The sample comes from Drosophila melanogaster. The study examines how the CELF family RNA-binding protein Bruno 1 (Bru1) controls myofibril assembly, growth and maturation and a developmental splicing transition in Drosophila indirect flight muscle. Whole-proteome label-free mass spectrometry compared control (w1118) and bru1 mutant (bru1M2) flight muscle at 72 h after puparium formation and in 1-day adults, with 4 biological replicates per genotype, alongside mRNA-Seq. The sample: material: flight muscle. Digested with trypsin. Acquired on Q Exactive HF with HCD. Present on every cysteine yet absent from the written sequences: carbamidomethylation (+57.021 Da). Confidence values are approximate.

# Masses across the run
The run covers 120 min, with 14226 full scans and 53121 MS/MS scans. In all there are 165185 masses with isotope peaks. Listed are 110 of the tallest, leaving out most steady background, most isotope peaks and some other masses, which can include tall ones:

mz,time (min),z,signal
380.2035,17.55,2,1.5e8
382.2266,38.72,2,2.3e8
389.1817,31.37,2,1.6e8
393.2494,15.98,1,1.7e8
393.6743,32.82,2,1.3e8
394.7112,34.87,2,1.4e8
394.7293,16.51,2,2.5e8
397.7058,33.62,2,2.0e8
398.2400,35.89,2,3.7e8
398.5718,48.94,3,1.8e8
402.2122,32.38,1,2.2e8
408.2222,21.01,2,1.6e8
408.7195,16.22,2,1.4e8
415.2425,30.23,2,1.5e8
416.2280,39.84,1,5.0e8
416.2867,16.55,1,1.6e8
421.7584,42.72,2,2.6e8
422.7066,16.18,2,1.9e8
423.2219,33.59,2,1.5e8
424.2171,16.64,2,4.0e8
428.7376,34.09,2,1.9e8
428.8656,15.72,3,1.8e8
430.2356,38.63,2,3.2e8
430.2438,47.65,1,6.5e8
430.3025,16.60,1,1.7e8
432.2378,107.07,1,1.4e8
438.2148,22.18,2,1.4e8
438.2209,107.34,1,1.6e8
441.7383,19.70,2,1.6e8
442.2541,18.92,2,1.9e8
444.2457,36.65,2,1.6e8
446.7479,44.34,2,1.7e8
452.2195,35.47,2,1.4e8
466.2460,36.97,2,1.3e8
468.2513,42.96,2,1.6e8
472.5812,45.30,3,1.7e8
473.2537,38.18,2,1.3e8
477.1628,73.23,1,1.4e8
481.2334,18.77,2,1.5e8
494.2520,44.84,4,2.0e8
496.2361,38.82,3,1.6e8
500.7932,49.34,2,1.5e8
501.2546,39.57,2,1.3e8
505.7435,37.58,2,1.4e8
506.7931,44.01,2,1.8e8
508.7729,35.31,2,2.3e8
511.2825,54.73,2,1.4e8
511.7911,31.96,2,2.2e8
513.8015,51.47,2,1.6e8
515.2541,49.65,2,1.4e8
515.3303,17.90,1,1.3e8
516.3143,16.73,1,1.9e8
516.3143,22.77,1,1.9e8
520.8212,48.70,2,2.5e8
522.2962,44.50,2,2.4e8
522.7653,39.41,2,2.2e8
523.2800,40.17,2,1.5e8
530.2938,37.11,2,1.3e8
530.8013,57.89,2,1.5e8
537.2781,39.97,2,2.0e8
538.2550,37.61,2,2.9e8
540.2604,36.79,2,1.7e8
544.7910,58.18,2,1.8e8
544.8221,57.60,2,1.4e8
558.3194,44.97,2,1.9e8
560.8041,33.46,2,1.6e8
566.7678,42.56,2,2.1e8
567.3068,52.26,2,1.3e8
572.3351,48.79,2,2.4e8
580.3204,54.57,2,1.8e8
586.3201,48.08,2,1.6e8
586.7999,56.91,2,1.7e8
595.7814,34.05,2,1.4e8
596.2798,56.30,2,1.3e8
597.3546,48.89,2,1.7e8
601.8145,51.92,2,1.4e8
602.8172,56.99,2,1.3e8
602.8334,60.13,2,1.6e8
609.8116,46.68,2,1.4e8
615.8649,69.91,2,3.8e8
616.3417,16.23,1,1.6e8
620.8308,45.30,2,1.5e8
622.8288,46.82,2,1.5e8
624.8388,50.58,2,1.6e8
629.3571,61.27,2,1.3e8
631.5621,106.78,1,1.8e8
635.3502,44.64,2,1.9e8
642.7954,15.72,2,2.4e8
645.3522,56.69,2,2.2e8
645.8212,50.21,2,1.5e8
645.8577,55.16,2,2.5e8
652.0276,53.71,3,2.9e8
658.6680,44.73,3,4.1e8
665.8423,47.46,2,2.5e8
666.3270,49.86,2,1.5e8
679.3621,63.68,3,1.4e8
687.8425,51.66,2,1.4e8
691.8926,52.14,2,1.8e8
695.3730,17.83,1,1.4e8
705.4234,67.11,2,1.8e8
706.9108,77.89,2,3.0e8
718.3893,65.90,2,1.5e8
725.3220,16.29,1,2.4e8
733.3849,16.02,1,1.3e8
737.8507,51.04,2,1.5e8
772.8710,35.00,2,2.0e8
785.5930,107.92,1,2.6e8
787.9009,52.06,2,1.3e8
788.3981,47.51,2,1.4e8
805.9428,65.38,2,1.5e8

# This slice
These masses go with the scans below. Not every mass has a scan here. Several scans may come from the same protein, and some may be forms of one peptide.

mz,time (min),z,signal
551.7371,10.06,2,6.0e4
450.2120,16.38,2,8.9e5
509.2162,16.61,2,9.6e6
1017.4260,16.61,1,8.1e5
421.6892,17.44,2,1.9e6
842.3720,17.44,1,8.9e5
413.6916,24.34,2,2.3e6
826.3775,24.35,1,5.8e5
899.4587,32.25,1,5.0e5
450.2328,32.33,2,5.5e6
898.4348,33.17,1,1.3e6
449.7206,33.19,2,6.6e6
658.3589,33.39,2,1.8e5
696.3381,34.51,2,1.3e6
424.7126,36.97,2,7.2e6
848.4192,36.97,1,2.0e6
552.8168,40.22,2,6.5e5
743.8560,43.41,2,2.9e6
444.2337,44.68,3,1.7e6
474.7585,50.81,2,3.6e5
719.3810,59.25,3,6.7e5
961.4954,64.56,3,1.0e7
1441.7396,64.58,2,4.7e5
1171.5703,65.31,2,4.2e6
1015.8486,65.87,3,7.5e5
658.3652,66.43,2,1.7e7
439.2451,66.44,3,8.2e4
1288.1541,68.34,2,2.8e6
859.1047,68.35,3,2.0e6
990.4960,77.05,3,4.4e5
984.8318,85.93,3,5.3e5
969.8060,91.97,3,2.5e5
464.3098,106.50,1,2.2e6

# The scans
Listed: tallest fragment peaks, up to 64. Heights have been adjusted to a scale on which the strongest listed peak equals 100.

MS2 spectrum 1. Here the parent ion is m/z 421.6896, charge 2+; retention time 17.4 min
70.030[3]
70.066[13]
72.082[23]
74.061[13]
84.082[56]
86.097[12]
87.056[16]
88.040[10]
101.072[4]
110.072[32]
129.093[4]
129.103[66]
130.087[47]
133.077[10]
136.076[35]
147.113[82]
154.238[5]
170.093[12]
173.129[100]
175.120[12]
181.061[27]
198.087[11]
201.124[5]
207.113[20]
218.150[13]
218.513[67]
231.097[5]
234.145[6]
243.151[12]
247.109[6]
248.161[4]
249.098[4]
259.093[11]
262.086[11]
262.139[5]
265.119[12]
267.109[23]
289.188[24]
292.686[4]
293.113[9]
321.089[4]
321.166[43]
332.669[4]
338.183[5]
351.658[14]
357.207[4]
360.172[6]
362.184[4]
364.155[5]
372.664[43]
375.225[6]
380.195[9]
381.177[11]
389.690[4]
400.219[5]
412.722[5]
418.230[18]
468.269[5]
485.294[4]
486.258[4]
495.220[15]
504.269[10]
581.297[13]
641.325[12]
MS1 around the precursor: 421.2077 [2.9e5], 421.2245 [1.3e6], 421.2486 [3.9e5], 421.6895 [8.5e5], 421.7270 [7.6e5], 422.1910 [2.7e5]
Call: NM[Oxidation]YEAAK, 0.99
Peaks accounted for: immonium K-NH3 84.082, a1 87.056, y1-H2O 129.103, y1-NH3 130.087, immonium Y 136.076, y1 147.113, b2-CH4SO 198.087, y2-NH3 201.124, y2 218.150, b2 262.086, y3 289.188, precursor-CH4SO++ 389.690, y4-H2O 400.219, y4 418.230, y5 581.297
Probably co-isolated: TVHELDK, 2+, precursor 421.22. Ions: y2 262.139, b3 338.183, y3 375.225, y4 504.269, y5 641.325

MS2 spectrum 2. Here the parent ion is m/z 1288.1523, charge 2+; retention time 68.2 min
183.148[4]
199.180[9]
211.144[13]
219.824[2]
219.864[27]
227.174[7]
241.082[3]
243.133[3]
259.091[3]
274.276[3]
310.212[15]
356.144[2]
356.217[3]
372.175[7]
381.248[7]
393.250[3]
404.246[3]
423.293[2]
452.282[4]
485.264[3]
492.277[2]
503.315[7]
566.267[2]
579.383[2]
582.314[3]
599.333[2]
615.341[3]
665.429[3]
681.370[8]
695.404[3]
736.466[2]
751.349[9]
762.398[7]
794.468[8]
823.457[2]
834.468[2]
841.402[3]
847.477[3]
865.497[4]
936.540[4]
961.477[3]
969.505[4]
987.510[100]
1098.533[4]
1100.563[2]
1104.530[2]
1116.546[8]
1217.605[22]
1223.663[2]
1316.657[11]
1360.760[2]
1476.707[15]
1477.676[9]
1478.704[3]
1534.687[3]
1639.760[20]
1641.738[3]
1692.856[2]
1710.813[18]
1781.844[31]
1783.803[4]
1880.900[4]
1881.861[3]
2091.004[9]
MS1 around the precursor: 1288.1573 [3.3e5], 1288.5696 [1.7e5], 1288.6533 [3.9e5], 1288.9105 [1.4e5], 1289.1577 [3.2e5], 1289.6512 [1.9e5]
Call: LLEEPLVAAYCVTEPGAGSDVSGIK, 0.99
Peaks accounted for: internal-PL-CO 183.148, a2 199.180, internal-PL 211.144, b2 227.174, internal-EE-H2O 241.082, internal-LE 243.133, internal-EE 259.091, internal-PLV 310.212, internal-EEP 356.144, b3 356.217, internal-LEE 372.175, internal-PLVA 381.248, y4 404.246, internal-PLVAA 452.282, b4 485.264, y5 503.315, b5 582.314, b6 695.404, y8 762.398, b7 794.468, b8-H2O 847.477, b8 865.497, b9 936.540, y11-H2O 969.505, y11 987.510, y12-H2O 1098.533, y12 1116.546, y13 1217.605, y14 1316.657, y15 1476.707, y16 1639.760, y17 1710.813, y18 1781.844, y19 1880.900, y21 2091.004

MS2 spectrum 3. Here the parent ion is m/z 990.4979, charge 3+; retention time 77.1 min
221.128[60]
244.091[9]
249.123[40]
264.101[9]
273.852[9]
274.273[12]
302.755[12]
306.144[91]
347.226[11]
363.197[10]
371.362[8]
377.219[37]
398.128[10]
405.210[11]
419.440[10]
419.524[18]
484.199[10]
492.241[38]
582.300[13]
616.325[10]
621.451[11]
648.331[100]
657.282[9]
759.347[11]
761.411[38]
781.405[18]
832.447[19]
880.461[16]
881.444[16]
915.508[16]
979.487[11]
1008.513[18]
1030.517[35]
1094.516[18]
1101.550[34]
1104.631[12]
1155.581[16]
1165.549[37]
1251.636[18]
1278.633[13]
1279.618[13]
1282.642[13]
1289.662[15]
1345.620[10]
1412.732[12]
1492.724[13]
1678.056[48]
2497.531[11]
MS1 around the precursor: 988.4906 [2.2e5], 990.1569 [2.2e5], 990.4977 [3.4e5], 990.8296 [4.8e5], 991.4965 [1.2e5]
Call: TFGVPIAYHQAVQFMLADM[Oxidation]AIGVETSR at M+1, 0.99
Peaks accounted for: a2 221.128, b2 249.123, b3 306.144, y3 363.197, a4 377.219, b4 405.210, y4 492.241, internal-PIAYH 582.300, y6 648.331, y7 761.411, y8 832.447, y9 979.487, y10-CH4SO 1030.517, y10 1094.516, y11-CH4SO 1101.550, y11 1165.549, y12 1278.633, y23++ 1282.642, b13 1412.732

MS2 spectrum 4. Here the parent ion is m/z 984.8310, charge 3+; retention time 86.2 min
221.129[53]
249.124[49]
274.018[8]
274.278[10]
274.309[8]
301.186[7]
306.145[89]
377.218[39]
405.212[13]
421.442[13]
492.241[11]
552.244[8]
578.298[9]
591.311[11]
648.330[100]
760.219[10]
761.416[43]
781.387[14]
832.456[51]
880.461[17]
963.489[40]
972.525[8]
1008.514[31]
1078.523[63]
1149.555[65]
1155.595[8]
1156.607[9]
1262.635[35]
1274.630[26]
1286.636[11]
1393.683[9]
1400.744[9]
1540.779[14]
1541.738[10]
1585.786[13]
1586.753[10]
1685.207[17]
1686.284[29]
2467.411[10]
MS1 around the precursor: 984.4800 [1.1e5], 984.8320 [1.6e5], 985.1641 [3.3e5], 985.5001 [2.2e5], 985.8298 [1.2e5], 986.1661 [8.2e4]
Call: TFGVPIAYHQAVQFMLADMAIGVETSR, 0.99
Peaks accounted for: a2 221.129, b2 249.124, b3 306.145, a4 377.218, b4 405.212, y4 492.241, y5 591.311, y6 648.330, y7 761.416, y8 832.456, y9 963.489, y10 1078.523, y11 1149.555, y12 1262.635, y23++ 1274.630, b24-H2O++ 1286.636, y13 1393.683, y14 1540.779

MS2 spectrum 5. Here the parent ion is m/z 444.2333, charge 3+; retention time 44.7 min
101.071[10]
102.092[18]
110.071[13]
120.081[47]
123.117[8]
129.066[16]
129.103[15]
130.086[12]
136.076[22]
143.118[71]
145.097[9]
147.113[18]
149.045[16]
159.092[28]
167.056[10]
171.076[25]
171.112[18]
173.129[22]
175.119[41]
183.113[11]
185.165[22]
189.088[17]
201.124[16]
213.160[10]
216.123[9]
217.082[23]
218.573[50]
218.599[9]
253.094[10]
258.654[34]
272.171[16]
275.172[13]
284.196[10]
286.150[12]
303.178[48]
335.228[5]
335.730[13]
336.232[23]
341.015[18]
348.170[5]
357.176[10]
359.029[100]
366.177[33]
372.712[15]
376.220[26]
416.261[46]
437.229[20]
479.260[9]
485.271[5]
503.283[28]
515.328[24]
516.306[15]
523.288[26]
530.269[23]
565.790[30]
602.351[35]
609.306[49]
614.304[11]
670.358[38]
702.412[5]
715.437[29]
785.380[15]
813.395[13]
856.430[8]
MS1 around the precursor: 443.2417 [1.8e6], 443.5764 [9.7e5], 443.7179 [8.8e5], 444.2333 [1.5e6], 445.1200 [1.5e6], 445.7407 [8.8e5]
Call: LSAWEIDQGRR, 0.99
Peaks accounted for: immonium Q 101.071, immonium W 159.092, a2 173.129, y1 175.119, b2-H2O 183.113, b2 201.124, y4++ 258.654, internal-IDQ 357.176, y6++ 372.712, y7++ 437.229, y4 516.306, y8++ 530.269, y9++ 565.790, y10++ 609.306, y5-NH3 614.304, y7-NH3 856.430
Probably co-isolated: GLLVEQVK, 2+, precursor 443.27. Ions: y1 147.113, b2 171.112, b3 284.196, y4 503.283, y5 602.351, y6 715.437

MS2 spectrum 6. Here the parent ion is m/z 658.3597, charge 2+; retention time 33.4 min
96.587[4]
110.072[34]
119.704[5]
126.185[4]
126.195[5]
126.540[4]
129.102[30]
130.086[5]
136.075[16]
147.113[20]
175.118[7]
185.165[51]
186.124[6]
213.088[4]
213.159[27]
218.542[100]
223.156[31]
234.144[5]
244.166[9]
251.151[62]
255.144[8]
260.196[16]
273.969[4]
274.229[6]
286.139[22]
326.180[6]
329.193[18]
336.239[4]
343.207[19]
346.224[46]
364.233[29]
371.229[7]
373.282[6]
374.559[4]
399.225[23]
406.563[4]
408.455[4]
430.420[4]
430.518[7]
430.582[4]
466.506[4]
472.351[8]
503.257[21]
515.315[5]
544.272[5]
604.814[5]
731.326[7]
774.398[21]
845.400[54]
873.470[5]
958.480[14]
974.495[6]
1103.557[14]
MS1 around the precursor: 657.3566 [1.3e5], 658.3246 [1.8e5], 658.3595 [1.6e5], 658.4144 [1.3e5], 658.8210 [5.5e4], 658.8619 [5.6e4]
Call: no reliable match

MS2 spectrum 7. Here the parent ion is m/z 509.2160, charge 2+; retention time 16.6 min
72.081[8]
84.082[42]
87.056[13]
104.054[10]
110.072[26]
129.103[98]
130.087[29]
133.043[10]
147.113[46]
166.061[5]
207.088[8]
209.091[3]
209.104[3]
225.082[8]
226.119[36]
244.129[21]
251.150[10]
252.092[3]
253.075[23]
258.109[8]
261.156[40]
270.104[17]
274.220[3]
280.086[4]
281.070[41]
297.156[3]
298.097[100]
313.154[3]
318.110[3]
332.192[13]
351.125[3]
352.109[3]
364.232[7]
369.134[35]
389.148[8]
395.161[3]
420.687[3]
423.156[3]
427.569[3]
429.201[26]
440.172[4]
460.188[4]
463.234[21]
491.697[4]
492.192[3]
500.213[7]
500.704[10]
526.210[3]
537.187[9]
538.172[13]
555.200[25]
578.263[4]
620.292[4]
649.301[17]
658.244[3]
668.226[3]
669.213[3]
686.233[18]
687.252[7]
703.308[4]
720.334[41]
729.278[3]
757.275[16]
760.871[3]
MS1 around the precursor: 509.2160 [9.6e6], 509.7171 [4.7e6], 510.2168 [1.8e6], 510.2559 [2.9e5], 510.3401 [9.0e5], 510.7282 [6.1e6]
Call: CHAADMANK, 0.99
Peaks accounted for: immonium K-NH3 84.082, immonium N 87.056, immonium M 104.054, immonium H 110.072, y1-H2O 129.103, y1-NH3 130.087, a1 133.043, y1 147.113, internal-HA 209.104, y2-NH3 244.129, internal-AAD 258.109, y2 261.156, a2 270.104, b2-H2O 280.086, b2 298.097, internal-ADM 318.110, y3 332.192, b3-H2O 351.125, b3 369.134, internal-AADM 389.148, y8-NH3++ 420.687, y8++ 429.201, b4 440.172, y4 463.234, precursor-H2O++ 500.213, precursor-NH3++ 500.704, b5-H2O 537.187, b5 555.200, y5 578.263, y6 649.301, a6 658.244, b6-H2O 668.226, b6 686.233, y7-NH3 703.308, y7 720.334, a7 729.278, b7 757.275

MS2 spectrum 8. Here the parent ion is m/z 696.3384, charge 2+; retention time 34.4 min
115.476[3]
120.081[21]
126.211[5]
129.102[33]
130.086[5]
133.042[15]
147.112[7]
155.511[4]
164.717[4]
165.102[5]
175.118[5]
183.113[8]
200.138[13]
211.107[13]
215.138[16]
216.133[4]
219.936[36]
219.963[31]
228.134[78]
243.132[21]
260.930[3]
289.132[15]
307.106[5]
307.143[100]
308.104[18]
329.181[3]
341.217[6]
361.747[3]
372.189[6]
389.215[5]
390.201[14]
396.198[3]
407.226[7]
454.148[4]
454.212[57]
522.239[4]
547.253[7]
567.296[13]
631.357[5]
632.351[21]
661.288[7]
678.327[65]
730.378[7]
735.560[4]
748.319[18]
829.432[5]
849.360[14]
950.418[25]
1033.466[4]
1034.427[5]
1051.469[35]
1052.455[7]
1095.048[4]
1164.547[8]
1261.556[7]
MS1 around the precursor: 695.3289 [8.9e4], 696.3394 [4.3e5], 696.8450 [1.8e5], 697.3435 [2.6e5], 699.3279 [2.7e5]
Call: LNITTTSNGNNDK, 0.90
Peaks accounted for: y1-H2O 129.102, y1-NH3 130.086, y1 147.112, a2 200.138, b2-NH3 211.107, b2 228.134, internal-NIT 329.181, b3 341.217, y5 547.253, y6 661.288, y7 748.319, y8 849.360, y9 950.418, y10-H2O 1033.466, y10-NH3 1034.427, y10 1051.469, y11 1164.547, y12-NH3 1261.556

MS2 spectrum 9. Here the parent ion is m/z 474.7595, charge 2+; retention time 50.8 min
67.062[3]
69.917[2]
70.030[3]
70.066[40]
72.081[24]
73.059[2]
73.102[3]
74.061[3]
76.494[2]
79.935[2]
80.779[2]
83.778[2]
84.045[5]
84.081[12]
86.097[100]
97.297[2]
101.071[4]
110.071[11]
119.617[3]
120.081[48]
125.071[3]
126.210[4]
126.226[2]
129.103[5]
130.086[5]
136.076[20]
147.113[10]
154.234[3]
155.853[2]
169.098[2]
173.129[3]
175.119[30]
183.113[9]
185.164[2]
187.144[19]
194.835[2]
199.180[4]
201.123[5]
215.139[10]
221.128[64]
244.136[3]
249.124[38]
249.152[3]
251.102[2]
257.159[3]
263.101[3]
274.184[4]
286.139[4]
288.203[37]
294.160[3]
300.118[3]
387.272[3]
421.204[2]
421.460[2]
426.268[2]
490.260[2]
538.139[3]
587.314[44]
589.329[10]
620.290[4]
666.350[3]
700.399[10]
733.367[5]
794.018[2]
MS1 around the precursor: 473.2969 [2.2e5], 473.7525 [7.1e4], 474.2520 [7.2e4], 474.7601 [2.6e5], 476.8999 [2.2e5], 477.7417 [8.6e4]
Call: TFIPSDLR, 0.95
Peaks accounted for: immonium P 70.066, a1 74.061, immonium L/I 86.097, immonium F 120.081, y1 175.119, a2 221.128, b2 249.124, y2 288.203, y5++ 294.160, internal-PSD 300.118, y4 490.260, y5 587.314, y6 700.399

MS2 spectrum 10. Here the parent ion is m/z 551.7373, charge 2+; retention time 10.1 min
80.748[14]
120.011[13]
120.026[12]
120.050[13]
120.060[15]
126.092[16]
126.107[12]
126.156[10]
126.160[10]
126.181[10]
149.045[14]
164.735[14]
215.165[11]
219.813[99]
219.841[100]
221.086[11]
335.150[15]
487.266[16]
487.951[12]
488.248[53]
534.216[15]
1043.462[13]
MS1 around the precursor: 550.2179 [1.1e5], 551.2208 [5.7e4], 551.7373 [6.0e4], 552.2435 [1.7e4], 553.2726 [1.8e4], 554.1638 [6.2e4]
Call: no peptide assigned

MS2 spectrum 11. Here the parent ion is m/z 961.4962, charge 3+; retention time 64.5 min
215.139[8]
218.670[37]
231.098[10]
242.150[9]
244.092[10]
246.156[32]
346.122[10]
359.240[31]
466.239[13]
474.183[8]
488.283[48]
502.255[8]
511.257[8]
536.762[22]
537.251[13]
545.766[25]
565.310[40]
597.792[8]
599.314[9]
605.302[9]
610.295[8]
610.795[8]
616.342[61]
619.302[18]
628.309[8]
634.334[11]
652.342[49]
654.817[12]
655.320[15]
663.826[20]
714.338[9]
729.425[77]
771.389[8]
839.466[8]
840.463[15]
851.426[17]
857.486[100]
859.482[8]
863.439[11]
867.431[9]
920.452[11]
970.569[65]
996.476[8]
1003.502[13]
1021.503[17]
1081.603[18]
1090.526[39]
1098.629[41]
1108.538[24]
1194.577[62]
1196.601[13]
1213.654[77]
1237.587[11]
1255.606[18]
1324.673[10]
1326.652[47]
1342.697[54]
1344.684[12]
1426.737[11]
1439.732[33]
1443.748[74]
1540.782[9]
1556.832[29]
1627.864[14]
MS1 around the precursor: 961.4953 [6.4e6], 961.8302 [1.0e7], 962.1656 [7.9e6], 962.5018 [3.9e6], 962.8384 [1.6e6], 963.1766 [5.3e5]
Call: AAVSHVSPNGTSFALTEDQLQLQELAR, 0.99
Peaks accounted for: internal-LT 215.139, internal-TE 231.098, b3 242.150, internal-DQ 244.092, y2 246.156, internal-TED 346.122, y3 359.240, b5 466.239, internal-TEDQ 474.183, y4 488.283, b11-H2O++ 502.255, b11++ 511.257, b12-H2O++ 545.766, b6 565.310, y5-NH3 599.314, y5 616.342, b13-H2O++ 619.302, b13++ 628.309, b7-H2O 634.334, b7 652.342, b14-H2O++ 654.817, b14-H2O++ isotope 655.320, b14++ 663.826, y6 729.425, y7-H2O 839.466, y7-NH3 840.463, y7 857.486, b9 863.439, b10 920.452, y8 970.569, b11-H2O 1003.502, b11 1021.503, y9-NH3 1081.603, b12-H2O 1090.526, y9 1098.629, b12 1108.538, y10 1213.654, b13-H2O 1237.587, b13 1255.606, b14 1326.652, y11 1342.697, b15 1439.732, y12 1443.748, b16 1540.782, y13 1556.832, y14 1627.864

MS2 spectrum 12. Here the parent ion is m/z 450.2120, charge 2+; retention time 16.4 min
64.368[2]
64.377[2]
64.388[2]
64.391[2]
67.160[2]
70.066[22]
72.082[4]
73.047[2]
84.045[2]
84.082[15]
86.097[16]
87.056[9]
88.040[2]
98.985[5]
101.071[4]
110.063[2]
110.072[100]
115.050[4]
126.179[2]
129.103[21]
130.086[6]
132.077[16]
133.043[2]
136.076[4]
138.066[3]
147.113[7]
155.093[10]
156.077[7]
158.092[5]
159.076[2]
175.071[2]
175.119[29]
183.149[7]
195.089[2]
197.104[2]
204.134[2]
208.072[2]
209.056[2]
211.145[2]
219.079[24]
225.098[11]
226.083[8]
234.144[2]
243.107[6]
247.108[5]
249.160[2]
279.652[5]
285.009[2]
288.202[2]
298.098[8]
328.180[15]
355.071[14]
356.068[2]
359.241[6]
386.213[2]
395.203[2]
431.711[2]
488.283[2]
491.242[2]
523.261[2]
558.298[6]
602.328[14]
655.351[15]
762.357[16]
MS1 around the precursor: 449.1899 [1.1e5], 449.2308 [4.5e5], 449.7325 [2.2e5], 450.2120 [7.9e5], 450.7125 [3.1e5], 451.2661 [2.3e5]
Call: HCNEAIR, 0.98
Peaks accounted for: immonium E-H2O 84.045, immonium L/I 86.097, immonium N 87.056, immonium H 110.072, immonium C(cam) 133.043, y1-NH3 158.092, y1 175.119, y2 288.202, b2 298.098, y3 359.241, y4 488.283, y5 602.328, y6 762.357

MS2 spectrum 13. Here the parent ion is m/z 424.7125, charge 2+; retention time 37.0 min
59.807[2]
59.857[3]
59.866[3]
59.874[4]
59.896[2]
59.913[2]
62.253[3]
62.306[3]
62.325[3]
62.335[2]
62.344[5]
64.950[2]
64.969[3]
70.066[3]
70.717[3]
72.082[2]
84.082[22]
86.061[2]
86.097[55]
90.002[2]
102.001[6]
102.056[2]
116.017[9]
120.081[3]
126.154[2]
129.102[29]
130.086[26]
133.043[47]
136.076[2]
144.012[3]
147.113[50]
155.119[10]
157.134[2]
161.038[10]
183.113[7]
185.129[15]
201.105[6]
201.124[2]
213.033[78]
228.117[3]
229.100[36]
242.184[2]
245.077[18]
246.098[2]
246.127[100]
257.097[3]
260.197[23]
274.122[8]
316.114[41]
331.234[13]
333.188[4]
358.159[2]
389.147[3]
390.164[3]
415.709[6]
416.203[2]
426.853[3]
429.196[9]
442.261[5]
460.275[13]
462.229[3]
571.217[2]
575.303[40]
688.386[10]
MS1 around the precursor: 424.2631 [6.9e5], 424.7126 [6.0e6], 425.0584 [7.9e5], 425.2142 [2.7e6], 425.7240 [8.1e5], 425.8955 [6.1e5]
Call: CLDEALK, 0.99
Peaks accounted for: immonium K-NH3 84.082, immonium L/I 86.097, immonium E 102.056, y1-H2O 129.102, y1-NH3 130.086, a1 133.043, y1 147.113, internal-AL-CO 157.134, internal-AL 185.129, internal-DE 245.077, a2 246.127, y2 260.197, b2 274.122, internal-DEA 316.114, y3 331.234, internal-LDE 358.159, b3 389.147, precursor-H2O++ 415.709, precursor-NH3++ 416.203, internal-LDEA 429.196, y4-H2O 442.261, y4 460.275, b5-H2O 571.217, y5 575.303, y6 688.386

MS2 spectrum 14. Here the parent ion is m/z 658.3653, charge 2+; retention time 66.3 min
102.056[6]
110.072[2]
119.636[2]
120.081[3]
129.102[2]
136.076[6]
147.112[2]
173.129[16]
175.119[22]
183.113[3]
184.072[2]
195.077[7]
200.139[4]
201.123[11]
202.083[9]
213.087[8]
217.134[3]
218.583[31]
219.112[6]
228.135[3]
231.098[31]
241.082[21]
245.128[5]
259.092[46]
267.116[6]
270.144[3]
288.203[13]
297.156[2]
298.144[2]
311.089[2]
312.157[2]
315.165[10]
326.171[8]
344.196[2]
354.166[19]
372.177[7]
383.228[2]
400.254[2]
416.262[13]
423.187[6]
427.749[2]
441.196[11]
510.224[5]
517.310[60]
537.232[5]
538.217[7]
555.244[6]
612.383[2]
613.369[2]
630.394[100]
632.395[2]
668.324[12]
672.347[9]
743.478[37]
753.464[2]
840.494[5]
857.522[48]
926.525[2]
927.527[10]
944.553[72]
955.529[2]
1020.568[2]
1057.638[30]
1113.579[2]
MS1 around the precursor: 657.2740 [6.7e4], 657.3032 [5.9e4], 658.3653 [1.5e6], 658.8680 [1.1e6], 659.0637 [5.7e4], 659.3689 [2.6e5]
Call: EELSNILTQLR, 0.99
Peaks accounted for: a1 102.056, internal-LS-CO 173.129, y1 175.119, internal-LS-H2O 183.113, internal-SN-H2O 184.072, internal-NI-CO 200.139, internal-LS 201.123, internal-SN 202.083, internal-NI 228.135, a2 231.098, b2-H2O 241.082, b2 259.092, y2 288.203, internal-LSN-H2O 297.156, internal-LSN 315.165, b3-H2O 354.166, b3 372.177, y3 416.262, b4-H2O 441.196, y4 517.310, b5-H2O 555.244, y5-H2O 612.383, y5-NH3 613.369, y5 630.394, b6-H2O 668.324, y6 743.478, y7-NH3 840.494, y7 857.522, y8-NH3 927.527, y8 944.553, y9 1057.638

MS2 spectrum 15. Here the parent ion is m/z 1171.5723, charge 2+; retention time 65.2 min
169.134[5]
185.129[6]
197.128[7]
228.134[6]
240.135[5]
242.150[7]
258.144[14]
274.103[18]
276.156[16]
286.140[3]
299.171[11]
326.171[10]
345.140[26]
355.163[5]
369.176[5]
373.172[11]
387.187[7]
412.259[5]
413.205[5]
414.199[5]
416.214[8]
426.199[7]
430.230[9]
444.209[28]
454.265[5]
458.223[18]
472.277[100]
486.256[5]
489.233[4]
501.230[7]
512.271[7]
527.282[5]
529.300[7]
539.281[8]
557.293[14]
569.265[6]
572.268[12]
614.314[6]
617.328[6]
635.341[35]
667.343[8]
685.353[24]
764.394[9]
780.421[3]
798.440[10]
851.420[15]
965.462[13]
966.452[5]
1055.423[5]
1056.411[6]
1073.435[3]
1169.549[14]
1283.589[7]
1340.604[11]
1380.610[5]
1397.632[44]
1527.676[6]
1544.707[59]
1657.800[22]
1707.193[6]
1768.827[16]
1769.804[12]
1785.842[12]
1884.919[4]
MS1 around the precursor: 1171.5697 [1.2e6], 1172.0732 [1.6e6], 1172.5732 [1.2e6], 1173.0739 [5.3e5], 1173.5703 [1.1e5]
Call: IASDAVQIFGGNGFNSEYPVEK, 0.99
Peaks accounted for: internal-PV-CO 169.134, b2 185.129, internal-PV 197.128, internal-VQ 228.134, internal-QI 242.150, y2-H2O 258.144, internal-ASD 274.103, y2 276.156, internal-DAV 286.140, internal-AVQ 299.171, internal-PVE 326.171, internal-ASDA 345.140, b4-H2O 369.176, internal-SDAV 373.172, b4 387.187, internal-AVQI 412.259, internal-DAVQ 414.199, a5 430.230, y4-H2O 454.265, b5 458.223, y4 472.277, internal-EYPV 489.233, a6 529.300, b6-H2O 539.281, b6 557.293, y5-H2O 617.328, y5 635.341, b7-H2O 667.343, b7 685.353, y6 764.394, b8-H2O 780.421, b8 798.440, y7 851.420, y8 965.462, y10 1169.549, y11 1283.589, y12 1340.604, y13-NH3 1380.610, y13 1397.632, y14-NH3 1527.676, y14 1544.707, y15 1657.800, y16-NH3 1768.827, y16 1785.842, y17 1884.919

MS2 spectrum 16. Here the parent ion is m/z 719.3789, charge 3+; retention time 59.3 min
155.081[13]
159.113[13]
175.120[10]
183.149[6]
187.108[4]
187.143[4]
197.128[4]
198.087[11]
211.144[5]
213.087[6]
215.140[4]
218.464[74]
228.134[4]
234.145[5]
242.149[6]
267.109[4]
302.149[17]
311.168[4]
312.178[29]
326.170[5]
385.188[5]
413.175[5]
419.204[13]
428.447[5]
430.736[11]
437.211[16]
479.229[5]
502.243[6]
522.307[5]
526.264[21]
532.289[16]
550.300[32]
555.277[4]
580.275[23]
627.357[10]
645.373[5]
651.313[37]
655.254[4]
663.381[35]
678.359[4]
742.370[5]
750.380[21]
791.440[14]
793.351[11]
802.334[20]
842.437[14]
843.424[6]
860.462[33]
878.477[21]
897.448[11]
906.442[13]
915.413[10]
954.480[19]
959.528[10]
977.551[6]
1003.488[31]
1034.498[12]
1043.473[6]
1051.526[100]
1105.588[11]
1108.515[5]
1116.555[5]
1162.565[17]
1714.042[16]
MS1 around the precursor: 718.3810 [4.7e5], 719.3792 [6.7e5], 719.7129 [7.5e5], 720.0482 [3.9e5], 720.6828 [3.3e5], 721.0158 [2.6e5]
Call: EHGILIQSVQPGFVATNMSK, 0.99
Peaks accounted for: internal-PG 155.081, internal-SV-CO 159.113, internal-SV 187.108, internal-VQ 228.134, y2 234.145, internal-IQ 242.149, b2 267.109, internal-PGF 302.149, b4-H2O 419.204, b8-H2O++ 430.736, b4 437.211, y4 479.229, a5 522.307, y10++ 526.264, b5-H2O 532.289, b5 550.300, y5 580.275, b6-H2O 645.373, y6 651.313, b6 663.381, y7 750.380, b7 791.440, y16++ 860.462, b8 878.477, y8 897.448, y9 954.480, b9-H2O 959.528, b9 977.551, y10-NH3 1034.498, y10 1051.526, b10 1105.588, y11-NH3 1162.565
Probably co-isolated: M[Oxidation]NHNAAFIQLPIGVESNCK, 3+, precursor 720.35. Ions: y7 793.351, b7 802.334, b8 915.413, y9 1003.488, b9 1043.473

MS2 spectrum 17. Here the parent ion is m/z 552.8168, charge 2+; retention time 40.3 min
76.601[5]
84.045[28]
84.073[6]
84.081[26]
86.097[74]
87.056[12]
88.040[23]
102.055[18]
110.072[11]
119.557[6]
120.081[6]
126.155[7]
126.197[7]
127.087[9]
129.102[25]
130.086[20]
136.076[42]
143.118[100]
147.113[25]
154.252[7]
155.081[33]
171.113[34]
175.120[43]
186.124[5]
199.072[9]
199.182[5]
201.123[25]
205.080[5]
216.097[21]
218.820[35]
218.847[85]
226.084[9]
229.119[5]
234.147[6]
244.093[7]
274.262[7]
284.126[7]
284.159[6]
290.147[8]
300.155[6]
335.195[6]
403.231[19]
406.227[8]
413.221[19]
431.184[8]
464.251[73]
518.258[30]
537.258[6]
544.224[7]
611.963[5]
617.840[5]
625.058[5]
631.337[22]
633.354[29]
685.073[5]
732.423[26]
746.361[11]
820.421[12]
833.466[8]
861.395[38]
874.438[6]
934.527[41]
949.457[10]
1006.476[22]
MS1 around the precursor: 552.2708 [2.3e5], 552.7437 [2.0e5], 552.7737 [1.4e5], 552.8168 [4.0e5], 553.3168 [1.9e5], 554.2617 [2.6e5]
Call: AVTTVNLASTK, 0.99
Peaks accounted for: immonium K-NH3 84.081, immonium L/I 86.097, immonium N 87.056, y1-H2O 129.102, y1-NH3 130.086, a2 143.118, y1 147.113, b2 171.113, y3 335.195, y4 406.227, y6 633.354, y7 732.423, y8 833.466, y9 934.527

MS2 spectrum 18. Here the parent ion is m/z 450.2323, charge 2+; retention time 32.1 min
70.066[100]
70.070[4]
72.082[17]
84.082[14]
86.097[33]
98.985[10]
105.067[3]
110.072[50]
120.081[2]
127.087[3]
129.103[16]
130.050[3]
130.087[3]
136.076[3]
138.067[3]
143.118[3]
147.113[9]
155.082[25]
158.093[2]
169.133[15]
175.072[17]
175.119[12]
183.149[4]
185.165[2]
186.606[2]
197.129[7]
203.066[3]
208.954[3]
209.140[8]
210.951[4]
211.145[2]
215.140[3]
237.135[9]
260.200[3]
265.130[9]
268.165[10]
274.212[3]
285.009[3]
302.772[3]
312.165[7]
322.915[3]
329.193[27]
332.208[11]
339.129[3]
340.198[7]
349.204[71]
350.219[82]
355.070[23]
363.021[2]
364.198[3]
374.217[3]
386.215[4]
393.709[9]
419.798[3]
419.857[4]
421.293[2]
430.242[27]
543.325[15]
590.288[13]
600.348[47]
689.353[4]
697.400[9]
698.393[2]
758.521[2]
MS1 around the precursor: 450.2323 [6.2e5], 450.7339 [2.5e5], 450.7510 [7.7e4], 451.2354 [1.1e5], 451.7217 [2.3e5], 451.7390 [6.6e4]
Call: DSPGLTPGR, 0.99
Peaks accounted for: immonium P 70.066, immonium L/I 86.097, internal-PG-CO 127.087, internal-PG 155.082, y1-NH3 158.093, a2 175.072, y1 175.119, internal-LT-H2O 197.129, b2 203.066, internal-LT 215.140, internal-PGL 268.165, y3-NH3 312.165, y3 329.193, b4-H2O 339.129, y7-H2O++ 340.198, y7++ 349.204, y4 430.242, y5 543.325, y6 600.348, y7 697.400

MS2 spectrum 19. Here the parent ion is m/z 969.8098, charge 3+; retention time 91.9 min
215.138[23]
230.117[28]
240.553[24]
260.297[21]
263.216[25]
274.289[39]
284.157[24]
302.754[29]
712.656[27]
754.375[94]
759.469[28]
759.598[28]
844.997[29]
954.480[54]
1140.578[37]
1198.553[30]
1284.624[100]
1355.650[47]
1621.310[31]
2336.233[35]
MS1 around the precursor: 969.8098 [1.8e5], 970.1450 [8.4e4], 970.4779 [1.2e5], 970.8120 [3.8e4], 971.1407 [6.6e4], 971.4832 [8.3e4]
Call: TQSQELFDSTLSTLASGWSLFSTNASK at M+1, 0.60
Peaks accounted for: internal-TL 215.138, b2 230.117, y7 754.375, y9 954.480, y10 1140.578, y12 1284.624, y13 1355.650

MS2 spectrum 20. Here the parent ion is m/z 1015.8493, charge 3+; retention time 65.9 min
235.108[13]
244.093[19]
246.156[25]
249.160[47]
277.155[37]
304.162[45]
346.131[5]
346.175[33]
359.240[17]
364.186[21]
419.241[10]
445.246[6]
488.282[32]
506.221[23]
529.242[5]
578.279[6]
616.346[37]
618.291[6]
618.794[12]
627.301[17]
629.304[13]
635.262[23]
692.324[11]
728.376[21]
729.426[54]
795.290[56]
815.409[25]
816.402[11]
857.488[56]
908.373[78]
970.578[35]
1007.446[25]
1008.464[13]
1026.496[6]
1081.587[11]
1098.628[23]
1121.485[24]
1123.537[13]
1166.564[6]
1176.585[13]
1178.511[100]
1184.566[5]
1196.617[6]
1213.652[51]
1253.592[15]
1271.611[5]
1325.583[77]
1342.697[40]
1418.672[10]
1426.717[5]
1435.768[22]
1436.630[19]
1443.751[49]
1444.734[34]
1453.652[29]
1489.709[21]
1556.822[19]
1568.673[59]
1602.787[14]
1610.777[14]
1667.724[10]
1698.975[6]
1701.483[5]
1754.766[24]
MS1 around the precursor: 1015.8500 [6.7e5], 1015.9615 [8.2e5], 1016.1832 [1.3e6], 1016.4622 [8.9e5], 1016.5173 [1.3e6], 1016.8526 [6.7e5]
Compared with scan 11, the neutral mass is about 163.06 Da heavier. Shared peaks include that scan's y6, y7, y8, y9, y10, y11, y12 and y13. Moved by the same mass: that scan's b5 to 629.304 (b6 here), b6 to 728.376 (b7 here), b7 to 815.409 (b8 here), b9 to 1026.496 (b10 here), b11 to 1184.566 (b12 here).
Call: YAAVSHVSPNGTSFALTEDQLQLQELAR, 0.99
Peaks accounted for: b2 235.108, internal-DQ 244.093, y2 246.156, y3 359.240, y4 488.282, y5 616.346, b13-H2O++ 627.301, b6 629.304, b7 728.376, y6 729.426, b8 815.409, y7 857.488, y8 970.578, b10 1026.496, y9-NH3 1081.587, y9 1098.628, b12-H2O 1166.564, b12 1184.566, y10-NH3 1196.617, y10 1213.652, b13-H2O 1253.592, b13 1271.611, y11 1342.697, b14 1418.672, y12-NH3 1426.717, y12 1443.751, b15 1489.709, y13 1556.822, b16 1602.787

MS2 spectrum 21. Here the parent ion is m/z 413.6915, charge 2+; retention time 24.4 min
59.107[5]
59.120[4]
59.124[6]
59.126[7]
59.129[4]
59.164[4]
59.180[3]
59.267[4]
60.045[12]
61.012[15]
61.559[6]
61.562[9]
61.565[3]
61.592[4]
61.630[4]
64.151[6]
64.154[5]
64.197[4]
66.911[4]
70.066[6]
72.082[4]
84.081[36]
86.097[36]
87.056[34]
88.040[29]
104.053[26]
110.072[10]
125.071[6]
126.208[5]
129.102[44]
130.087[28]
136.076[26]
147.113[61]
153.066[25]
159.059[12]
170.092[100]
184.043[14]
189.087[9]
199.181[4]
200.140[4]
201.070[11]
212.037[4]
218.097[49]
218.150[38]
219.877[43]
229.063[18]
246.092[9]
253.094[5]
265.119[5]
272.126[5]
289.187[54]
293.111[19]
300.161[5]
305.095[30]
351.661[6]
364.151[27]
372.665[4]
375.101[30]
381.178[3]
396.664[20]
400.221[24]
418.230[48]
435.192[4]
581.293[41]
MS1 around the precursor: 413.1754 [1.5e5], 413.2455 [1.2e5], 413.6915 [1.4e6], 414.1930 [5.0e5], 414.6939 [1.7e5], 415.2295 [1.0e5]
Compared with scan 1, this peptide measures about 16.00 Da lighter. Shared peaks include scan 1's y1, y2, y3, y4 and y5. Moved by the same mass: scan 1's b2 to 246.092.
Call: NMYEAAK, 0.99
Peaks accounted for: immonium K-NH3 84.081, a1 87.056, immonium M 104.053, y1-H2O 129.102, y1-NH3 130.087, immonium Y 136.076, y1 147.113, y2-H2O 200.140, a2 218.097, y2 218.150, b2-NH3 229.063, b2 246.092, internal-YE-CO 265.119, internal-EAA 272.126, y3 289.187, internal-YE 293.111, internal-YEA 364.151, y4-H2O 400.221, y4 418.230, y5 581.293

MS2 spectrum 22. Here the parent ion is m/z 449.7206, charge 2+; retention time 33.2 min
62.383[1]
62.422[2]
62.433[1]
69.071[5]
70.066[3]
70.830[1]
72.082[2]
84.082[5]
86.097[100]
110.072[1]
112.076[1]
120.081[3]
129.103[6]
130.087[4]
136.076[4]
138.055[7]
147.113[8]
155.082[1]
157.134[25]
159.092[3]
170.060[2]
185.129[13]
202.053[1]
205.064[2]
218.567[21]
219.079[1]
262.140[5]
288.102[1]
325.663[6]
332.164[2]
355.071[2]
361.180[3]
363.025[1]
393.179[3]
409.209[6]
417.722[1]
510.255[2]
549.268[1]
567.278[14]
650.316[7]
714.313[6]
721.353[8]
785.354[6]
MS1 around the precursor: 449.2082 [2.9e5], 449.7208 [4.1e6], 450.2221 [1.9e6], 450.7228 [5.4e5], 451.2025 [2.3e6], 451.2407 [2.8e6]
Call: IAM[Oxidation]GTFDK, 0.99
Peaks accounted for: immonium K-NH3 84.082, immonium L/I 86.097, immonium F 120.081, y1-H2O 129.103, y1-NH3 130.087, y1 147.113, a2 157.134, b2 185.129, internal-M[Oxidation]G 205.064, internal-AM[Oxidation] 219.079, y2 262.140, b3 332.164, y7-CH4SO++ 361.180, y7++ 393.179, y3 409.209, precursor-CH4SO++ 417.722, y4 510.255, y5-H2O 549.268, y5 567.278, y6-CH4SO 650.316, y6 714.313, y7-CH4SO 721.353, y7 785.354

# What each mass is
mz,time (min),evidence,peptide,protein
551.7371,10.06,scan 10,not assigned,-
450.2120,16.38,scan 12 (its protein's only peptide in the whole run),HCNEAIR,qless (rests on one peptide)
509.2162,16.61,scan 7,CHAADMANK,Mcad
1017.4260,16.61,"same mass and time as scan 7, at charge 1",CHAADMANK,Mcad
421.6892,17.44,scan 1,NM[Oxidation]YEAAK,Mcad
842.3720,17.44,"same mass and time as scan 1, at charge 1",NM[Oxidation]YEAAK,Mcad
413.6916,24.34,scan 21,NMYEAAK,Mcad
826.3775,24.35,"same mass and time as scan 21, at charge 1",NMYEAAK,Mcad
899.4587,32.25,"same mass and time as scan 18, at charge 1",DSPGLTPGR,Mcad
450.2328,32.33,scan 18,DSPGLTPGR,Mcad
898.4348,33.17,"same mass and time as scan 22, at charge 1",IAM[Oxidation]GTFDK,Mcad
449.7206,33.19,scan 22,IAM[Oxidation]GTFDK,Mcad
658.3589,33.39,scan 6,not assigned,-
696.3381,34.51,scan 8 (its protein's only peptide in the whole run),LNITTTSNGNNDK,Jabba (rests on one peptide)
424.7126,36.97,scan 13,CLDEALK,Mcad
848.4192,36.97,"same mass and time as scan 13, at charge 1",CLDEALK,Mcad
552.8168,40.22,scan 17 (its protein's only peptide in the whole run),AVTTVNLASTK,ArfGAP1 (rests on one peptide)
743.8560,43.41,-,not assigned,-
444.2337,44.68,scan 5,LSAWEIDQGRR,Mcad
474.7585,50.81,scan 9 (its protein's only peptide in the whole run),TFIPSDLR,MIP25823p1 (Q9VVP2) (rests on one peptide)
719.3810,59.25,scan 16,EHGILIQSVQPGFVATNMSK,spidey
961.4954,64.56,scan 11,AAVSHVSPNGTSFALTEDQLQLQELAR,Mcad
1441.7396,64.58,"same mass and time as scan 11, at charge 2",AAVSHVSPNGTSFALTEDQLQLQELAR,Mcad
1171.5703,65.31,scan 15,IASDAVQIFGGNGFNSEYPVEK,Mcad
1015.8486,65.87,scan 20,YAAVSHVSPNGTSFALTEDQLQLQELAR,Mcad
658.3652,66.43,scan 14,EELSNILTQLR,RpL36
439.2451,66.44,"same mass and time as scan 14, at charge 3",EELSNILTQLR,RpL36
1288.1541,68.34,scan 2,LLEEPLVAAYCVTEPGAGSDVSGIK,Mcad
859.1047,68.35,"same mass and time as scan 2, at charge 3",LLEEPLVAAYCVTEPGAGSDVSGIK,Mcad
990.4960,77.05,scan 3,TFGVPIAYHQAVQFMLADM[Oxidation]AIGVETSR at M+1,Mcad
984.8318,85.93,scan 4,TFGVPIAYHQAVQFMLADMAIGVETSR,Mcad
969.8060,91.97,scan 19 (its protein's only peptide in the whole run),TQSQELFDSTLSTLASGWSLFSTNASK at M+1 (uncertain),"ArfGAP1, if the peptide is right (rests on one peptide)"
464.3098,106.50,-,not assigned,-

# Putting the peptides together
- Scans 1, 2, 3, 4, 5, 7, 11, 13, 15, 18, 20, 21 and 22: 11 peptides of Medium-chain specific acyl-CoA dehydrogenase, mitochondrial (Mcad, Q9VSA3). These scans cover residues 22-49, 145-169, 223-231, 268-275, 291-297, 304-330, 335-345, 355-385 and 410-416 of its 419 residues.